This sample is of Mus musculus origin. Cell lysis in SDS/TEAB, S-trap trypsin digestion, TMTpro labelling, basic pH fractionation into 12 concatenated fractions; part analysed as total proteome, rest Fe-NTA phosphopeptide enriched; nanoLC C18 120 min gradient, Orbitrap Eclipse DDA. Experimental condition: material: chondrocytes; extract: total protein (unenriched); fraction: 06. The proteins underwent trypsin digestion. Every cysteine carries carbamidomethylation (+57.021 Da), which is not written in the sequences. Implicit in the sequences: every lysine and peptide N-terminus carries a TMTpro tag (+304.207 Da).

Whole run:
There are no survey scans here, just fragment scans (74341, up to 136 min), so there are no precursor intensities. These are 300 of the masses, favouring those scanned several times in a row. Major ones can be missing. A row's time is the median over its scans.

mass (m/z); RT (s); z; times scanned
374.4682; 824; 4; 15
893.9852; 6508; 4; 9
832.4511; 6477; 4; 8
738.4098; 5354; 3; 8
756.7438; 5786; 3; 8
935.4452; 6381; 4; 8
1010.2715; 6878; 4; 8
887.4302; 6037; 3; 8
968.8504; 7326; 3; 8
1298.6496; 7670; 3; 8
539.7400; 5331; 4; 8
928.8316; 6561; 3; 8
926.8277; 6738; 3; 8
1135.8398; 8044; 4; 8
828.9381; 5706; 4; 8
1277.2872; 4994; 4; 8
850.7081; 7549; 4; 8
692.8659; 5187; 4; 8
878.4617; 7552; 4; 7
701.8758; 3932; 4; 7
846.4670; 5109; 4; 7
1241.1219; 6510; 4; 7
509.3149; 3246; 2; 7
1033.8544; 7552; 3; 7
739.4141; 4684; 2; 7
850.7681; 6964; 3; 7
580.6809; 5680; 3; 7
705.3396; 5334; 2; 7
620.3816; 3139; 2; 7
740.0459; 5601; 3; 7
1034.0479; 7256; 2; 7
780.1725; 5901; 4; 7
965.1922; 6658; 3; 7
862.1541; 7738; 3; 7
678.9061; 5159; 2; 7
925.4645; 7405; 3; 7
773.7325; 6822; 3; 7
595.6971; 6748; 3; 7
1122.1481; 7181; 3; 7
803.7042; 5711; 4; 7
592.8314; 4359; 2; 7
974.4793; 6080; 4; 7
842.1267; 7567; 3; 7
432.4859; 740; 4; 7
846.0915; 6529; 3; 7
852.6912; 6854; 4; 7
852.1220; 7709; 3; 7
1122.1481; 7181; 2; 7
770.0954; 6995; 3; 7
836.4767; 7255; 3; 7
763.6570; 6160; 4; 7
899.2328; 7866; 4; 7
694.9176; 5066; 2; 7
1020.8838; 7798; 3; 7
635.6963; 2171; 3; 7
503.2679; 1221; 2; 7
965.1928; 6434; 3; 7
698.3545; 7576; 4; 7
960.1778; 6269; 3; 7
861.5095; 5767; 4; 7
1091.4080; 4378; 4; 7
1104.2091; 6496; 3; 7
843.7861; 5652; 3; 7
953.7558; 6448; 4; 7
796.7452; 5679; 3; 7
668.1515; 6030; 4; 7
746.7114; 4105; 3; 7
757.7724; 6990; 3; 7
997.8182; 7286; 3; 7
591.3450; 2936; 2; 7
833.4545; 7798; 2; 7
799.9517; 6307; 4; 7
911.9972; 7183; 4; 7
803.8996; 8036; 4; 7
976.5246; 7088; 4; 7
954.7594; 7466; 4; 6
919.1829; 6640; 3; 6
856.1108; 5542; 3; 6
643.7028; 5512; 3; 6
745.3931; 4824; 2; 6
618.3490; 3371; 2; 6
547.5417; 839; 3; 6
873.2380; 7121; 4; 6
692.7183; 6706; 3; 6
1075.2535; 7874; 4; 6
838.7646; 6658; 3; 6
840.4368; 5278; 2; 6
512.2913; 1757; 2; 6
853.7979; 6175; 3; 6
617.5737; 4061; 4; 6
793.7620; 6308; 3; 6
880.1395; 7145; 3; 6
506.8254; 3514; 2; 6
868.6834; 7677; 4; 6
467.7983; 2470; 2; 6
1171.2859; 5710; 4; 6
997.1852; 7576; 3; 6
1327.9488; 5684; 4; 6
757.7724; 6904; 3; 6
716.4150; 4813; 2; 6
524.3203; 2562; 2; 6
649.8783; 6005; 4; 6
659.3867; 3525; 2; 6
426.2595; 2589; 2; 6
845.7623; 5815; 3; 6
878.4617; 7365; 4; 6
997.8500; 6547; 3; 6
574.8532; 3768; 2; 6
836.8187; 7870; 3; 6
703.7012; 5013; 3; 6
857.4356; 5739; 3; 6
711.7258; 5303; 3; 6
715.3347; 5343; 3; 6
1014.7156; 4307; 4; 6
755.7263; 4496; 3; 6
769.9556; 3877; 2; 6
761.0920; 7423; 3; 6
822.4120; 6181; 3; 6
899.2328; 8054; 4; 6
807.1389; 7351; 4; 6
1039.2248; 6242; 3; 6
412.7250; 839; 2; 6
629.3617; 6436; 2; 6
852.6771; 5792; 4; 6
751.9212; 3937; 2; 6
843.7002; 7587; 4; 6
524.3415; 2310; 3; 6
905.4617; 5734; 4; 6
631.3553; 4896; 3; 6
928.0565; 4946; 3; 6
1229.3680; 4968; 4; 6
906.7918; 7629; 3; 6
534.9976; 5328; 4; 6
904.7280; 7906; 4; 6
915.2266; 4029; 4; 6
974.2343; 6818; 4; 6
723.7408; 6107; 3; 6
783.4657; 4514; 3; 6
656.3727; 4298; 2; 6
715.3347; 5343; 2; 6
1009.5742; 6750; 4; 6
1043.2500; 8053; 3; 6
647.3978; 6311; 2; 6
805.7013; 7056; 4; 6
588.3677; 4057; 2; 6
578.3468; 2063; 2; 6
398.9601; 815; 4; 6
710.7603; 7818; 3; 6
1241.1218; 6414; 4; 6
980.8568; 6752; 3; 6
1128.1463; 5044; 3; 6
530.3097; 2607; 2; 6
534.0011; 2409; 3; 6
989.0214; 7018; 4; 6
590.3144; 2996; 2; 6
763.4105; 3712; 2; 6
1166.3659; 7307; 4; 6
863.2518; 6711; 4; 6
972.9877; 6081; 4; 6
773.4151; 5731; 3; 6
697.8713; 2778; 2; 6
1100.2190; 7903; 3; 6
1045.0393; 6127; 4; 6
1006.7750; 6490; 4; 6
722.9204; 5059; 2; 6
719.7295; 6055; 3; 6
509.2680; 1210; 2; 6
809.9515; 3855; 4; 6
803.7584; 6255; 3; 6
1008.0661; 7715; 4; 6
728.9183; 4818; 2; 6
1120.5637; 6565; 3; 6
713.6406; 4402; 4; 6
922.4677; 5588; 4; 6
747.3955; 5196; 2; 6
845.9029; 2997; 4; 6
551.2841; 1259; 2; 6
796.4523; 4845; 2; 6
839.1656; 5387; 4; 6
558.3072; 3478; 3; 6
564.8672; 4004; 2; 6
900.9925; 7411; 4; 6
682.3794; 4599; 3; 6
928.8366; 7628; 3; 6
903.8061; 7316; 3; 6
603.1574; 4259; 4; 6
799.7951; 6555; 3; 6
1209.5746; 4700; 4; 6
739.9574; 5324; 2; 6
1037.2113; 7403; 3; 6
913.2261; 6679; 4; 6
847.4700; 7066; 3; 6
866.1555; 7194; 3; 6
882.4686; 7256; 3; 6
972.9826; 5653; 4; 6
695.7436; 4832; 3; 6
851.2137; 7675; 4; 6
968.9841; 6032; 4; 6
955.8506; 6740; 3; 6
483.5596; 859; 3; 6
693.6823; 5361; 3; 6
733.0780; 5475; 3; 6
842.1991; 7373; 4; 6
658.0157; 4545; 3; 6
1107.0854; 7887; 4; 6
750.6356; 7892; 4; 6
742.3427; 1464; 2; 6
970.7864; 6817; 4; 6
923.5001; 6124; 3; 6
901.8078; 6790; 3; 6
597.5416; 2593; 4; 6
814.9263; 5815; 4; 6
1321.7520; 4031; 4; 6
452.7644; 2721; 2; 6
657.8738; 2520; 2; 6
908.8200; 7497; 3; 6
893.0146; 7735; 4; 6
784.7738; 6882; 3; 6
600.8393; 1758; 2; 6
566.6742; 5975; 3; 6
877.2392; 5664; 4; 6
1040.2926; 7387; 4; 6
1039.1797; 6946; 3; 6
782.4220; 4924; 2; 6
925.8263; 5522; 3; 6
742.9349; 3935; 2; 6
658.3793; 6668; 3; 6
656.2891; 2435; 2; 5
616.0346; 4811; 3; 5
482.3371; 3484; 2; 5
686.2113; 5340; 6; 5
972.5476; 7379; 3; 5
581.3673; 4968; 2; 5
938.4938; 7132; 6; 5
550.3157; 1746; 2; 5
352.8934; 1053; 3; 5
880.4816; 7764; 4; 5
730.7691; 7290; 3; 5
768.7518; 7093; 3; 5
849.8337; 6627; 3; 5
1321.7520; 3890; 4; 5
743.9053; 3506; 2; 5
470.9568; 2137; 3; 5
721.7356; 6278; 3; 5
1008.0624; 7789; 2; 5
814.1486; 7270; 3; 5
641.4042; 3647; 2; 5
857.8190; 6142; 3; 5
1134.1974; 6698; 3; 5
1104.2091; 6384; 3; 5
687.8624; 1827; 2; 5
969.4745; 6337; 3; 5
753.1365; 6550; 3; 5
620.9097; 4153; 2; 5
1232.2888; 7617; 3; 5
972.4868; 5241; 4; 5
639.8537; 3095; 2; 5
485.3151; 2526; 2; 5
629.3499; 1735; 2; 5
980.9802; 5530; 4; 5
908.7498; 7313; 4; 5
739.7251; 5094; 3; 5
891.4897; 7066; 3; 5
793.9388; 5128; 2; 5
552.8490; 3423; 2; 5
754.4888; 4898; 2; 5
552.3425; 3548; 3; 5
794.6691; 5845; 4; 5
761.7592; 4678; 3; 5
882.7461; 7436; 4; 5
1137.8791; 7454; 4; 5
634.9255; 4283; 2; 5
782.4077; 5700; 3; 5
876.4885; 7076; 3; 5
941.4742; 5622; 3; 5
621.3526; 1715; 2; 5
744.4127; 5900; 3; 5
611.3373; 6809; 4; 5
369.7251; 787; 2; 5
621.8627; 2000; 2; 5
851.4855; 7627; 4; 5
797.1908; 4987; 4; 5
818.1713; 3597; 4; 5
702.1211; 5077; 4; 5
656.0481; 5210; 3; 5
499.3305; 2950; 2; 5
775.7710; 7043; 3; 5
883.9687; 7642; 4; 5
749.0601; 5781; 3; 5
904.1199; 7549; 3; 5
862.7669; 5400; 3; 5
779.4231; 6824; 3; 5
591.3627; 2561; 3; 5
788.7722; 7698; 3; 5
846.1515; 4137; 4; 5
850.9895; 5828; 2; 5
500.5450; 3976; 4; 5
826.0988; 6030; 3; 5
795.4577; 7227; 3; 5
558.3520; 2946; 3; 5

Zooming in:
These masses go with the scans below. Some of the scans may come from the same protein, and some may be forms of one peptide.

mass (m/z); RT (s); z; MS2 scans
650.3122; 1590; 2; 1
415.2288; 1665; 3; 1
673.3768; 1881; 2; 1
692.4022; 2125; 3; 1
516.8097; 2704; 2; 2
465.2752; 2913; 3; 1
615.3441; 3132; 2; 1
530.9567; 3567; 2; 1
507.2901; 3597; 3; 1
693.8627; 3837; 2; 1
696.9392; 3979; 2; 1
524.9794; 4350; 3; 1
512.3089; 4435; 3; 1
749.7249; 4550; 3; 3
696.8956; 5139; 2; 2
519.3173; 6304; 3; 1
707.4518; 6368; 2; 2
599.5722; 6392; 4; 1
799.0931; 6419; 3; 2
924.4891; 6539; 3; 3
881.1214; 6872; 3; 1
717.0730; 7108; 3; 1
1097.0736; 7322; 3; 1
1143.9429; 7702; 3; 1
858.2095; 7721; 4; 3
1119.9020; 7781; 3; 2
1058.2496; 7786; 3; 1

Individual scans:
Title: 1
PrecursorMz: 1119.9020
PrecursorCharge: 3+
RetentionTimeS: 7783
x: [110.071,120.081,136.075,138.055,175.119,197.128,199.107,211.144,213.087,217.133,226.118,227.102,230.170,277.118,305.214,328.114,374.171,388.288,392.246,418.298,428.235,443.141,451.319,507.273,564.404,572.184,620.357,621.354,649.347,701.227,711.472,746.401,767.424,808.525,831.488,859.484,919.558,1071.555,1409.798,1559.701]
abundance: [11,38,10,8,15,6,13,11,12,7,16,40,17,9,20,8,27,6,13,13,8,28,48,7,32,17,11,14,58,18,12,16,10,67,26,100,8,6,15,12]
Fragment ions:
859.48	b5
808.53	y4
649.35	b3
451.32	y1
227.10	internal-EP
120.08	immonium F
564.40	y2
443.14	internal-PDDD
374.17	internal-PEF
831.49	a5
305.21	whole tag
701.23	internal-PDDDEE
572.18	internal-PDDDE
746.40	b4
1409.80	y9
621.35	a3
199.11	internal-EP-28
392.25	b1
711.47	y3
213.09	internal-PD
1559.70	b11
211.14	internal-PL
277.12	internal-EF
328.11	internal-PDD
919.56	y5-18
1071.56	b7
Best match: SQEPLPDDDEEFELPEFVEPFLK (prob. 99%)

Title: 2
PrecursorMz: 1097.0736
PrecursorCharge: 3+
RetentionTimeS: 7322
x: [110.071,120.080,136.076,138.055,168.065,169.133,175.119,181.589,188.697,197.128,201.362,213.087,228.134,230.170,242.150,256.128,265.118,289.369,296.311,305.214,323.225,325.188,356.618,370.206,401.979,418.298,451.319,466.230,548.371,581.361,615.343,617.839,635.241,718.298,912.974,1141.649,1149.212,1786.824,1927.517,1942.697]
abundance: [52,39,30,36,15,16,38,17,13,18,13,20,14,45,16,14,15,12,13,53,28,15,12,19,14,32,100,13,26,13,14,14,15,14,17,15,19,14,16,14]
Fragment ions: no assignments
Best match: no peptide assigned

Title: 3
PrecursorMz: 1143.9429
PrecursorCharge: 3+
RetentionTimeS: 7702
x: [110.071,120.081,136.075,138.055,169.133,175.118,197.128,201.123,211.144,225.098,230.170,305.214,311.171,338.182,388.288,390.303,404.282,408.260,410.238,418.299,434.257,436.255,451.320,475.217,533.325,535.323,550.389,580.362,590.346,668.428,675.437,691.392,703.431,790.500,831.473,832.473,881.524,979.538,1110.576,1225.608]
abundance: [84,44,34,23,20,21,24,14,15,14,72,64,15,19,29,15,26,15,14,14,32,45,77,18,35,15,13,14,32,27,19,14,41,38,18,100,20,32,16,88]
Fragment ions:
832.47	b5
1225.61	b8
110.07	immonium H
451.32	y1
305.21	whole tag
120.08	immonium F
703.43	b4
790.50	y4
533.33	b2
136.08	immonium Y
434.26	b1
979.54	b6
590.35	b3
197.13	internal-VP
169.13	internal-VP-28
675.44	y3-18
338.18	internal-SHL
475.22	internal-PVYD
1110.58	b7
211.14	internal-PL
225.10	internal-SH
580.36	y2
Best match: EVGIEFMDLYSHLVPVYDVEPLEK (prob. 90%)

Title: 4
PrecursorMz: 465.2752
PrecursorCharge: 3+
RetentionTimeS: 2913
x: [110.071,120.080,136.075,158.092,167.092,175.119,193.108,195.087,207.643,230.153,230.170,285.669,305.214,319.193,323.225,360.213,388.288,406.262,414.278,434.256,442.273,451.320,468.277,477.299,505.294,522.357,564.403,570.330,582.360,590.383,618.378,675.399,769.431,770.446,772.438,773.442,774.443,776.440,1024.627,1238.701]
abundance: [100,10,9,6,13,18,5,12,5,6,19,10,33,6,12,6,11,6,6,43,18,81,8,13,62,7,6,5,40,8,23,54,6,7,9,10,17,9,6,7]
Fragment ions:
110.07	immonium H
451.32	y1
505.29	b2
675.40	b4
434.26	b1
582.36	y2
305.21	whole tag
618.38	b3
477.30	a2
167.09	internal-GH-28
195.09	internal-GH
776.44	y4
590.38	a3
406.26	a1
360.21	y3^2
Best match: EAIGHMK (prob. 99%)

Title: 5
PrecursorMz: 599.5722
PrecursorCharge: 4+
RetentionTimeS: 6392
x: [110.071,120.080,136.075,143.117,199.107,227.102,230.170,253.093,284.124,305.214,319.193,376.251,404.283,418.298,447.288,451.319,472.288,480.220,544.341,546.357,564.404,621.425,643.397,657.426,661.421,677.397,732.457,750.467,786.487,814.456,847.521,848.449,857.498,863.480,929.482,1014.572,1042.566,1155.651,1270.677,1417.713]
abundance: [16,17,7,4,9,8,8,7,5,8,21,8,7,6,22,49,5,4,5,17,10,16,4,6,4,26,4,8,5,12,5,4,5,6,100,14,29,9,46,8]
Fragment ions:
929.48	b6
451.32	y1
1270.68	b9
1042.57	b7
677.40	b4
447.29	b2
546.36	b3
110.07	immonium H
621.43	y3
1014.57	a7
814.46	b5
564.40	y2
199.11	internal-PE-28
1155.65	b8
1417.71	b10
305.21	whole tag
227.10	internal-PE
750.47	y4
376.25	b1
253.09	internal-HD
284.12	internal-PEG
847.52	y5
732.46	y4-18
Best match: AAVMHDILDM[Oxidation]MPEGIK (prob. 80%); AAVMHDILDMM[Oxidation]PEGIK (prob. 15%)
Localization is not certain.

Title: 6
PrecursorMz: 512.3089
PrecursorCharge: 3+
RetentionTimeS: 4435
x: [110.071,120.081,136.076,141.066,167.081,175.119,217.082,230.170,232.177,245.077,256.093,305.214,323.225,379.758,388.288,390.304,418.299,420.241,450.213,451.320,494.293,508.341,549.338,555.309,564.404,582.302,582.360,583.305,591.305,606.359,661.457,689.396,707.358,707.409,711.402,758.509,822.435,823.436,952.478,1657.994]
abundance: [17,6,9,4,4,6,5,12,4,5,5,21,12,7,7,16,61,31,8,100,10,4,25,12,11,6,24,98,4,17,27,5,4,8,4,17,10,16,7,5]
Fragment ions:
451.32	y1
583.31	b2
420.24	b1
661.46	y3
305.21	whole tag
758.51	y4
555.31	a2
564.40	y2
136.08	immonium Y
379.76	y4^2
Best match: DYPPPPLK (prob. 99%)

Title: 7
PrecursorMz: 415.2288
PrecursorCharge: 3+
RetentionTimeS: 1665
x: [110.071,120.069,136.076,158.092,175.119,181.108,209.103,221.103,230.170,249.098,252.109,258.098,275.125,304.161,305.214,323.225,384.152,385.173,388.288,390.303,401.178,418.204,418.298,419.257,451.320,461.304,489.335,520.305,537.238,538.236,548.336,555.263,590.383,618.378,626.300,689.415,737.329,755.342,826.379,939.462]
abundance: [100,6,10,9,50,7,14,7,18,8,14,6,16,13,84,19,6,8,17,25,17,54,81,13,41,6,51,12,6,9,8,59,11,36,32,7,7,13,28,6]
Fragment ions:
110.07	immonium H
305.21	whole tag
418.30	b1
555.26	y4
418.20	y3
489.34	b2
175.12	y1
618.38	b3
626.30	y5
826.38	y7
390.30	a1
401.18	y3-17
252.11	internal-HN
209.10	internal-AH
755.34	y6
304.16	y2
590.38	a3
158.09	y1-17
538.24	y4-17
181.11	internal-AH-28
689.42	b4
737.33	y6-18
Best match: LAEAHNER (prob. 99%)

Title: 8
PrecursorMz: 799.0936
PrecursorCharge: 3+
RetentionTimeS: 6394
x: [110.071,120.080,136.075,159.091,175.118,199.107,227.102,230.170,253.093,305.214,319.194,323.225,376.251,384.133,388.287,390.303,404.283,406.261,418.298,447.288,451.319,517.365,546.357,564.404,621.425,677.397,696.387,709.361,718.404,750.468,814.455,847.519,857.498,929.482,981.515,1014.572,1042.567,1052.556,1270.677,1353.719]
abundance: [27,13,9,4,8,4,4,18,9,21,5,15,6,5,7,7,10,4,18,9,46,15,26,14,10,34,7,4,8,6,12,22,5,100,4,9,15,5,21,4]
Fragment ions:
929.48	b6
451.32	y1
677.40	b4
110.07	immonium H
546.36	b3
847.52	y5
1270.68	b9
305.21	whole tag
1042.57	b7
564.40	y2
814.46	b5
621.43	y3
253.09	internal-HD
1014.57	a7
447.29	b2
376.25	b1
750.47	y4
384.13	internal-MHD
1353.72	b10-64
199.11	internal-PE-28
227.10	internal-PE
709.36	b10^2
Best match: AAVMHDILDM[Oxidation]MPEGIK (prob. 90%); AAVMHDILDMM[Oxidation]PEGIK (prob. 10%)
Localization is not certain.

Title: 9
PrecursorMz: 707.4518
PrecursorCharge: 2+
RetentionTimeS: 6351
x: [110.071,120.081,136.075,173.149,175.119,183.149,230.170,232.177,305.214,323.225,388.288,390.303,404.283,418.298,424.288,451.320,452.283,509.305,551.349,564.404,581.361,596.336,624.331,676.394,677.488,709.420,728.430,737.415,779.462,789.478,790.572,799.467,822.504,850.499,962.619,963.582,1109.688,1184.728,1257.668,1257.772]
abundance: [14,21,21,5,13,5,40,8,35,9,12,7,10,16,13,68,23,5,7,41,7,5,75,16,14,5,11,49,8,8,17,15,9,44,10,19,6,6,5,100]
Fragment ions:
624.33	b3
451.32	y1
737.42	b4
850.50	b5
564.40	y2
305.21	whole tag
452.28	b1
120.08	immonium F
963.58	b6
790.57	y4
677.49	y3
424.29	a1
962.62	y6
822.50	a5
709.42	a4
509.31	b2
596.34	a3
Best match: FGDLILK (prob. 95%)

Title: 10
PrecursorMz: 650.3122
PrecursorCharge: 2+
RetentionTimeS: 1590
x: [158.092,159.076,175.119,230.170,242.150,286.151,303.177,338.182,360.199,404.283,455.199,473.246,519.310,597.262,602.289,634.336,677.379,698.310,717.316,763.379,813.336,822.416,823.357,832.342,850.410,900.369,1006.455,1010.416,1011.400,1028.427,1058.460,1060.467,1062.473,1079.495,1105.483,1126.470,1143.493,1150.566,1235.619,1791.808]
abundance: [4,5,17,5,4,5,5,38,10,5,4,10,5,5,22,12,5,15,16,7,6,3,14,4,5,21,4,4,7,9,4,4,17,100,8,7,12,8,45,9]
Fragment ions:
602.29	y5-64
175.12	y1
717.32	y6-64
634.34	b3
473.25	y4-64
763.38	b4
286.15	y2-17
519.31	b2
404.28	b1
303.18	y2
850.41	b5
832.34	y7-64
158.09	y1-17
822.42	a5
Best match: VDDESM[Oxidation]QR (prob. 90%)

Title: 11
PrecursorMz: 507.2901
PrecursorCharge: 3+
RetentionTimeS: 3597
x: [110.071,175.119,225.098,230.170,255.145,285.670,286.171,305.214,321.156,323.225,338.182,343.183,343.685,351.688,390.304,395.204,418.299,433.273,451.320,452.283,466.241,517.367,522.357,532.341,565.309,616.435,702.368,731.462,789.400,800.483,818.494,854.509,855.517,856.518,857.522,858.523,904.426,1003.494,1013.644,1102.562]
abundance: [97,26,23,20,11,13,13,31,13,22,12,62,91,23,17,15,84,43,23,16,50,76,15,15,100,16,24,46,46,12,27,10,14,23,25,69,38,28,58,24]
Fragment ions:
565.31	y4
110.07	immonium H
418.30	b1
517.37	b2
466.24	y3
789.40	y6
731.46	b4
904.43	y7
305.21	whole tag
1003.49	y8
818.49	b5
175.12	y1
702.37	y5
1102.56	y9
225.10	internal-SH
351.69	y5^2
390.30	a1
616.44	b3
395.20	y6^2
321.16	y2-17
800.48	b5-18
338.18	y2
Best match: LVVDSHVQYR (prob. 99%)

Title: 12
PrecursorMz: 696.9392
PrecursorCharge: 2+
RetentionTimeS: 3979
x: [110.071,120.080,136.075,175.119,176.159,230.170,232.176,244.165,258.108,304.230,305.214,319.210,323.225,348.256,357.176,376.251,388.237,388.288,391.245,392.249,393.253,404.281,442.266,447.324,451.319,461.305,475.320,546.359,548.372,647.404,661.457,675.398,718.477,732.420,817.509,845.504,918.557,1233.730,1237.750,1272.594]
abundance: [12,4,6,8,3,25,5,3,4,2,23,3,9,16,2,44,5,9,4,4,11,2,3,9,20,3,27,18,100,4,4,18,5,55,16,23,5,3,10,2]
Fragment ions:
548.37	y2
732.42	b5
376.25	b1
475.32	b2
845.50	b6
305.21	whole tag
451.32	y1
675.40	b4
546.36	b3
817.51	a6
348.26	a1
447.32	a2
718.48	y4
918.56	y6
661.46	y3
258.11	internal-AEG
647.40	a4
357.18	internal-VAEG
Best match: AVAEGIPK (prob. 99%)

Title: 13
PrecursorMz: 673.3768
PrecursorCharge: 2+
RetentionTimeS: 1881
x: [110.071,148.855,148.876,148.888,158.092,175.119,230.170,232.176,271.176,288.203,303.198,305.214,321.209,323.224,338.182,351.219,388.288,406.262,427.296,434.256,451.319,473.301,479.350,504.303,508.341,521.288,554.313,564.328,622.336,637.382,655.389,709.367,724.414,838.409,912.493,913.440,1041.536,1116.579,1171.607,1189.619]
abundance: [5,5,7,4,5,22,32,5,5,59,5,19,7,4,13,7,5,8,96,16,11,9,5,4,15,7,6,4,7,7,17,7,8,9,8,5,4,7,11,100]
Fragment ions:
305.21	whole tag
434.26	b1
508.34	y2
451.32	y1
838.41	b5
912.49	y6
724.41	y4
406.26	a1
622.34	b3
637.38	y3
709.37	b4
521.29	b2
Best match: ESTSEGK (prob. 99%)

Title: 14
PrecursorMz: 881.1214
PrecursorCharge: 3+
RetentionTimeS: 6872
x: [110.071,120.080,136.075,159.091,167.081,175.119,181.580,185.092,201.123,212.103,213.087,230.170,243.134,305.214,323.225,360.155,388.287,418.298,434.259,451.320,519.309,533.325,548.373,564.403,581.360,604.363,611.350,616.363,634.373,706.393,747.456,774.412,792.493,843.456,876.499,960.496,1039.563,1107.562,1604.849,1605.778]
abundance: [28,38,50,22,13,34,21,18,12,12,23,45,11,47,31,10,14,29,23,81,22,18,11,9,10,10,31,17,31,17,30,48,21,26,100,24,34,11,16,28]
Fragment ions:
876.50	b5
451.32	y1
136.08	immonium Y
774.41	y3
305.21	whole tag
120.08	immonium F
1039.56	b6
634.37	b3
611.35	y2
747.46	b4
960.50	y4
213.09	internal-PD
434.26	b1
159.09	immonium W
533.33	b2
185.09	internal-PS
616.36	b3-18
167.08	internal-PS-18
201.12	internal-VT
1107.56	y5
243.13	internal-LE
360.16	internal-PDF
Best match: EVTLEYVPSPDFWYCK (prob. 99%)

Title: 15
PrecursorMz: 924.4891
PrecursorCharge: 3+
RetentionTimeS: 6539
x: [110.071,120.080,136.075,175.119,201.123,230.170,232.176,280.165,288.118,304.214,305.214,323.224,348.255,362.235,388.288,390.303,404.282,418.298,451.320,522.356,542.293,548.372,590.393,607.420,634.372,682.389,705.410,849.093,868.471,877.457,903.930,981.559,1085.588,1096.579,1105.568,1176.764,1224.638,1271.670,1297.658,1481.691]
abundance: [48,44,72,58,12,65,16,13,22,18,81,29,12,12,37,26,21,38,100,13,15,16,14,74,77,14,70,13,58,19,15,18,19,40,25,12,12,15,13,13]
Fragment ions:
305.21	whole tag
634.37	b3
607.42	y2
136.08	immonium Y
705.41	b4
868.47	b5
175.12	y1
1096.58	b7
418.30	b1
390.30	a1
288.12	internal-TDA
1085.59	y6
304.21	y2^2
981.56	b6
1271.67	y7
590.39	y2-17
1224.64	b8
Best match: ITDAYLDQYLWYEADKR (prob. 99%)

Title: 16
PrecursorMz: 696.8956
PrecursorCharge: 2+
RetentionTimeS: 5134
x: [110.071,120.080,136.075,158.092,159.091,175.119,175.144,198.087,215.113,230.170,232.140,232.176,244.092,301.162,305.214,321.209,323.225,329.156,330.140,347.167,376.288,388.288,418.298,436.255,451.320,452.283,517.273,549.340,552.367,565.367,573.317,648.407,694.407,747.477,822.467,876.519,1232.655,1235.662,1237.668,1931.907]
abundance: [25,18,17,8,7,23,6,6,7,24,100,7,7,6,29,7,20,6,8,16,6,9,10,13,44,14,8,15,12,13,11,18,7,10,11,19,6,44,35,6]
Fragment ions:
232.14	y2
305.21	whole tag
175.12	y1
876.52	b5
648.41	b3
347.17	y3
549.34	b2
436.26	b1
747.48	b4
158.09	y1-17
517.27	y5
330.14	y3-17
215.11	y2-17
244.09	internal-AN[Deamidated]G
329.16	y3-18
Best match: MLVVEVAN[Deamidated]GR (prob. 99%)

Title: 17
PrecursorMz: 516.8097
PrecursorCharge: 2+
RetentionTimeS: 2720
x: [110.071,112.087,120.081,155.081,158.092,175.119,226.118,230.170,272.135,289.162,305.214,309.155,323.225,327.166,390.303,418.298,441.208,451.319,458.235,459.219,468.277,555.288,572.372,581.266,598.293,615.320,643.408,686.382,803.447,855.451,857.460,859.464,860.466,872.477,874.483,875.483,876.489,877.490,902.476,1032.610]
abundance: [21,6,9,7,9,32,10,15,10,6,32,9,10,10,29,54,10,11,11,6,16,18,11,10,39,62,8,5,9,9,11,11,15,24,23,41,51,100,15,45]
Fragment ions:
615.32	y6
418.30	b1
1032.61	precursor
598.29	y6-17
305.21	whole tag
175.12	y1
390.30	a1
572.37	b3
327.17	internal-PGAT
441.21	internal-PGATN
272.14	y2-17
226.12	internal-PGA
158.09	y1-17
643.41	b4
289.16	y2
112.09	immonium R-17
Best match: IPGATNR (prob. 98%)

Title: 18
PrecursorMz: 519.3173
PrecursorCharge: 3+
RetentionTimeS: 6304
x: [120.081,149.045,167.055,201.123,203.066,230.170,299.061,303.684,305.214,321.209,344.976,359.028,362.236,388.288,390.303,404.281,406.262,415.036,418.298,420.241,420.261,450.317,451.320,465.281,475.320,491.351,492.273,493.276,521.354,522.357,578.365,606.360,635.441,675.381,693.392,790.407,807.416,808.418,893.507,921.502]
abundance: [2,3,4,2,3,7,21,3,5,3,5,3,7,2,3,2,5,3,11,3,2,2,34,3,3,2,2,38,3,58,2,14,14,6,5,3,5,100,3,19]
Fragment ions:
808.42	b5
522.36	y2
493.28	b2
451.32	y1
921.50	b6
606.36	b3
635.44	y3
362.24	b1
675.38	b4-18
305.21	whole tag
693.39	b4
465.28	a2
893.51	a6
790.41	b5-18
203.07	internal-SD
201.12	internal-IS
578.37	a3
Best match: GMISDLLAK (prob. 99%)

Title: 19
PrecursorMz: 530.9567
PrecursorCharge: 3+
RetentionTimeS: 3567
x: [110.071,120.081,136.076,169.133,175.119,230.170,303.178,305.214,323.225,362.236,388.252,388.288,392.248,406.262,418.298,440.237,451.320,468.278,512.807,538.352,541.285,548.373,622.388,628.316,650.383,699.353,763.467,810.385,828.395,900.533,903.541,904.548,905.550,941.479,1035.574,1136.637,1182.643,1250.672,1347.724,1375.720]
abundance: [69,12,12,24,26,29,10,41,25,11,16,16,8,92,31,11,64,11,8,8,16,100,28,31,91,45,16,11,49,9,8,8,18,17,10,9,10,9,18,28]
Fragment ions:
406.26	b1
650.38	b3
110.07	immonium H
828.40	y7
699.35	y6
305.21	whole tag
628.32	y5
622.39	a3
175.12	y1
941.48	y8
763.47	b4
541.29	y4
120.08	immonium F
810.39	y7-18
440.24	y3
303.18	y2
Best match: TPFLEASTHQR (prob. 99%)

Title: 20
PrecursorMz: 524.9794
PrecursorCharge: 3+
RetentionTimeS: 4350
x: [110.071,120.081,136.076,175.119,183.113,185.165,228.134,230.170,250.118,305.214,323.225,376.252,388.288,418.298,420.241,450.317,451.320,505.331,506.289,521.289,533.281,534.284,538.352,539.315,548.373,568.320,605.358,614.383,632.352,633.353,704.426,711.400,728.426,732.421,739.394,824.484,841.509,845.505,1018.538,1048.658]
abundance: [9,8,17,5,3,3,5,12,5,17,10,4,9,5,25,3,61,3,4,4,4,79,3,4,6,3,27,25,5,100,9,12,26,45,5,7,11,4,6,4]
Fragment ions:
633.35	b3
534.28	b2
451.32	y1
732.42	b4
605.36	a3
728.43	y3
420.24	b1
614.38	y2
305.21	whole tag
136.08	immonium Y
711.40	y3-17
841.51	y4
704.43	a4
824.48	y4-17
228.13	internal-IN
845.51	b5
506.29	a2
Best match: N[Deamidated]NVVINYK (prob. 98%)

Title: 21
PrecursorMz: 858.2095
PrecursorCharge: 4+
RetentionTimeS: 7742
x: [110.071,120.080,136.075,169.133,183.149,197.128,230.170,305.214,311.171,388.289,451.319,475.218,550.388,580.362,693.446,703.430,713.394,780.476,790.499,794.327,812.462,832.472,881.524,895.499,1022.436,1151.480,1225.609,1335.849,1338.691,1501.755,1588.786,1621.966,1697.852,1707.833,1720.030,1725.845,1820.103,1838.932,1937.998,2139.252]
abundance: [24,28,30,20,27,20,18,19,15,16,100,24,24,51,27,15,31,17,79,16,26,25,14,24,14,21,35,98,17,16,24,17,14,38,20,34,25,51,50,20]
The same neutral mass as scan 3, in a different charge state. Recurring here: scan 3's b4, b5, b8, y1, y2 and y4.
Fragment ions:
451.32	y1
790.50	y4
580.36	y2
1838.93	b13
1938.00	b14
1707.83	b12-18
1225.61	b8
1725.85	b12
136.08	immonium Y
120.08	immonium F
693.45	y3
832.47	b5
1588.79	b11
475.22	internal-PVYD
110.07	immonium H
197.13	internal-VP
169.13	internal-VP-28
305.21	whole tag
1338.69	b9
1501.76	b10
703.43	b4
1697.85	a12
Best match: EVGIEFMDLYSHLVPVYDVEPLEK (prob. 99%)

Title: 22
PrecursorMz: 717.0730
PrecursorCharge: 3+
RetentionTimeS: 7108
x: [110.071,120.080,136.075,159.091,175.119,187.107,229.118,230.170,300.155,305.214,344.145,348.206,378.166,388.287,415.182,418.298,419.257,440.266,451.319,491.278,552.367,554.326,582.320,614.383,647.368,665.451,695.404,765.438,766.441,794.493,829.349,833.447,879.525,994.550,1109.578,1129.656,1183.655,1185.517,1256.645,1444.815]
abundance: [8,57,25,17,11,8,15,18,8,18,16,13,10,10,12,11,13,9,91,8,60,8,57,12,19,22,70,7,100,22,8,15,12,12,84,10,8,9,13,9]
Fragment ions:
766.44	b4
451.32	y1
1109.58	b7
695.40	b3
552.37	y2
120.08	immonium F
582.32	b2
136.08	immonium Y
794.49	y4
665.45	y3
305.21	whole tag
344.15	internal-LDD
229.12	internal-LD
419.26	b1
1256.65	b8
879.53	b5
994.55	b6
415.18	internal-ALDD
554.33	a2
300.16	internal-ALD
Best match: NYIALDDFVELTK (prob. 99%)

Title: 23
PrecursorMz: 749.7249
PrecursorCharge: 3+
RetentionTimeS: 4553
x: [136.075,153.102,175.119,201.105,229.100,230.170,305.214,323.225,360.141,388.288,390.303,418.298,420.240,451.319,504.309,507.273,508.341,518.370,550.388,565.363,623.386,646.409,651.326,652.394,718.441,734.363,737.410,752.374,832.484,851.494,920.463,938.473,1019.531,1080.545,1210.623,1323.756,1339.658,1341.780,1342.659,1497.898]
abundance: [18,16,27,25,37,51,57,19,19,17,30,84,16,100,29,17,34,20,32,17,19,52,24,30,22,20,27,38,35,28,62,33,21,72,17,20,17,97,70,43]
Fragment ions:
451.32	y1
920.46	b7-18
305.21	whole tag
752.37	b5
938.47	b7
652.39	y3
851.49	y5
651.33	b4
1019.53	b8-18
734.36	b5-18
360.14	internal-PMM
1210.62	y8
565.36	y2
507.27	b2
Best match: SDGSTVSVPMMAQSNK (prob. 98%)

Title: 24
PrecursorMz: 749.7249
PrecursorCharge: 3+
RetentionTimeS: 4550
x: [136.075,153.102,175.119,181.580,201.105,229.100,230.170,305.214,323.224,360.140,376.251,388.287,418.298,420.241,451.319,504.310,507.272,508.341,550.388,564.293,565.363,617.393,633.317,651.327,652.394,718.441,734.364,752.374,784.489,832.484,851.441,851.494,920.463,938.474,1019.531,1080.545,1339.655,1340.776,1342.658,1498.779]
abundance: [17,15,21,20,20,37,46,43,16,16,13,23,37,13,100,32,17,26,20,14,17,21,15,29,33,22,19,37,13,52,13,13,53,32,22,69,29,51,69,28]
Same precursor as scan 23 and at about the same time. Shared peaks include scan 23's b2, b4, b5, b7, y1, y2, y3 and y5.
Fragment ions:
451.32	y1
920.46	b7-18
305.21	whole tag
752.37	b5
652.39	y3
938.47	b7
651.33	b4
1019.53	b8-18
734.36	b5-18
565.36	y2
507.27	b2
360.14	internal-PMM
633.32	b4-18
564.29	b3
851.49	y5
851.44	b6
Best match: SDGSTVSVPMMAQSNK (prob. 99%)

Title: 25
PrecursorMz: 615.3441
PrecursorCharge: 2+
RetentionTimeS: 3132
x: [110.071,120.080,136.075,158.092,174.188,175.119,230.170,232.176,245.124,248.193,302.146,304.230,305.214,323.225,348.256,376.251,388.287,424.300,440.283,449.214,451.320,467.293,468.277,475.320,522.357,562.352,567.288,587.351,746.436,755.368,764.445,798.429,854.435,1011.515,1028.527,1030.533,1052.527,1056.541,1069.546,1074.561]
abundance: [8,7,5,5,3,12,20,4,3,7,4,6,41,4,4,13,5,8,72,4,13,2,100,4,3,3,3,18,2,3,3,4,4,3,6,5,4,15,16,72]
Fragment ions:
305.21	whole tag
376.25	b1
175.12	y1
120.08	immonium F
158.09	y1-17
302.15	y3-17
854.44	y8
348.26	a1
475.32	b2
449.21	y4-17
755.37	y7
562.35	b3
245.12	y2-17
567.29	y5
764.45	b5
746.44	b5-18
Best match: AVSTTFGSR (prob. 90%)

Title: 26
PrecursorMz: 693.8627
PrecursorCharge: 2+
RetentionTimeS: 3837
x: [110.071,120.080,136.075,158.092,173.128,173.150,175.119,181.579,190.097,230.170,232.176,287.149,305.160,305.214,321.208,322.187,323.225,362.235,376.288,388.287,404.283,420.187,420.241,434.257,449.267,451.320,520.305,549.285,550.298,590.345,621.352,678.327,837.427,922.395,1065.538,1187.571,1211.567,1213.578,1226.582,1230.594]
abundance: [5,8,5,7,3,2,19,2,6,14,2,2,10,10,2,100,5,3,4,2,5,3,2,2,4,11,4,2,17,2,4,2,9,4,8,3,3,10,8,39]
Fragment ions:
322.19	y2
175.12	y1
550.30	y4
305.16	y2-17
305.21	whole tag
837.43	b6
120.08	immonium F
1065.54	b8
158.09	y1-17
520.31	b3
621.35	b4
449.27	b2
362.24	b1
420.19	y3-17
Best match: GSATTDLDFR (prob. 99%)

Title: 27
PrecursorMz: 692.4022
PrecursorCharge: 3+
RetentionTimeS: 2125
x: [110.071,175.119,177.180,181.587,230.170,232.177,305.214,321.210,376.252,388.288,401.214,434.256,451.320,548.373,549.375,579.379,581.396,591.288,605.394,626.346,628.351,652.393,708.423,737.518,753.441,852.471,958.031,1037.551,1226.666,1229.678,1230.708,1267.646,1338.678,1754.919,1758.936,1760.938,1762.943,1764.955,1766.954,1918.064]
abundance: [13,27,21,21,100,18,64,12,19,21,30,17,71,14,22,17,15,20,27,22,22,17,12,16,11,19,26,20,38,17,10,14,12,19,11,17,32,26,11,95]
Fragment ions:
451.32	y1
305.21	whole tag
1037.55	y7
852.47	y5
579.38	y2
737.52	b1
1267.65	y9
708.42	y3
1338.68	y10
Best match: KATEGQGSEQK (prob. 99%)

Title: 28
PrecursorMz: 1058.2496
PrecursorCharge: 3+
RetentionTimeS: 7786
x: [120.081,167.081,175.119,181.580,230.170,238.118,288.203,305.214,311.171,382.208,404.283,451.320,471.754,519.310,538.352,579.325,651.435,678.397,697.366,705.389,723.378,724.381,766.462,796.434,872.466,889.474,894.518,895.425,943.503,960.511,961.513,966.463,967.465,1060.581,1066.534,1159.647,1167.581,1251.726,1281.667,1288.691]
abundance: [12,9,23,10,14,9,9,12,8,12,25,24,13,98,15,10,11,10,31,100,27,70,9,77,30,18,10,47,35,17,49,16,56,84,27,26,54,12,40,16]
Fragment ions:
796.43	b4
697.37	b3
451.32	y1
538.35	y2
305.21	whole tag
120.08	immonium F
1251.73	y8
651.44	y3
894.52	y5
766.46	y4
Best match: NFMVPVGGAIIAGFNEPFIQDISK (prob. 90%)

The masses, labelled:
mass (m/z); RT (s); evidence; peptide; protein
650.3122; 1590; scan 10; VDDESM[Oxidation]QR; Prpf8
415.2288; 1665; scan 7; LAEAHNER; Sepsecs
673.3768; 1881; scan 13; ESTSEGK; Rbm6
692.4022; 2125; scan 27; KATEGQGSEQK; SERPINC1 of Bos taurus, a contaminant
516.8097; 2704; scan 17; IPGATNR; SERPINC1 of Bos taurus, a contaminant
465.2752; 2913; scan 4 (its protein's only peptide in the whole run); EAIGHMK; Pus10 (rests on one peptide)
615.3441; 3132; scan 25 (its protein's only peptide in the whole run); AVSTTFGSR; Dip2b (rests on one peptide)
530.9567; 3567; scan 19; TPFLEASTHQR; Serpine1
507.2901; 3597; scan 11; LVVDSHVQYR; Prpf8
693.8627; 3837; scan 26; GSATTDLDFR; Rbm6
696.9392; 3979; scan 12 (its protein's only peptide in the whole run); AVAEGIPK; Mmut (rests on one peptide)
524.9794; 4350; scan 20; N[Deamidated]NVVINYK; Prpf8
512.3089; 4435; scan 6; DYPPPPLK; Rbm6
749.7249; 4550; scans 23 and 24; SDGSTVSVPMMAQSNK; Serpine1
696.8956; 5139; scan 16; MLVVEVAN[Deamidated]GR; Tsen34
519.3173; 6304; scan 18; GMISDLLAK; Serpine1
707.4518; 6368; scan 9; FGDLILK; Prpf8
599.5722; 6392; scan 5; AAVMHDILDM[Oxidation]MPEGIK (site uncertain); Prpf8
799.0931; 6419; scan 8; AAVMHDILDM[Oxidation]MPEGIK (site uncertain); Prpf8
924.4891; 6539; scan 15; ITDAYLDQYLWYEADKR; Prpf8
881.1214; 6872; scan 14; EVTLEYVPSPDFWYCK; Rbm6
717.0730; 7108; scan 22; NYIALDDFVELTK; Wfs1
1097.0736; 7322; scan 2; unlabelled; -
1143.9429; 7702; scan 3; EVGIEFMDLYSHLVPVYDVEPLEK; Prpf8
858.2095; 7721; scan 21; EVGIEFMDLYSHLVPVYDVEPLEK; Prpf8
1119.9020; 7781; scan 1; SQEPLPDDDEEFELPEFVEPFLK; Prpf8
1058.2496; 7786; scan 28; NFMVPVGGAIIAGFNEPFIQDISK; Sepsecs

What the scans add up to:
- Scans 1, 3, 5, 8, 9, 10, 11, 15, 20 and 21: 8 peptides of Pre-mRNA-processing-splicing factor 8 (Prpf8, Q99PV0). These scans cover residues 367-389, 556-565, 687-702, 893-933, 1013-1020, 1232-1239 and 1902-1908 of its 2335 residues.
- Scans 6, 13, 14 and 26: 4 peptides of RNA binding motif protein 6 (Rbm6, S4R1W5). These scans cover residues 29-36, 239-248, 528-543 and 862-868 of its 1118 residues.
- Scans 7 and 28: 2 peptides of O-phosphoseryl-tRNA(Sec) selenium transferase (Sepsecs, Q6P6M7). These scans cover residues 285-308 and 355-362 of its 504 residues.
- Scans 17 and 27: 2 peptides of Antithrombin-III (SERPINC1, P41361, Bos taurus), a common contaminant. These scans cover residues 62-79 of its 465 residues.
- Scans 18, 19, 23 and 24: 3 peptides of Plasminogen activator inhibitor 1 (Serpine1, G5E899). These scans cover residues 169-177, 200-210 and 215-230 of its 402 residues.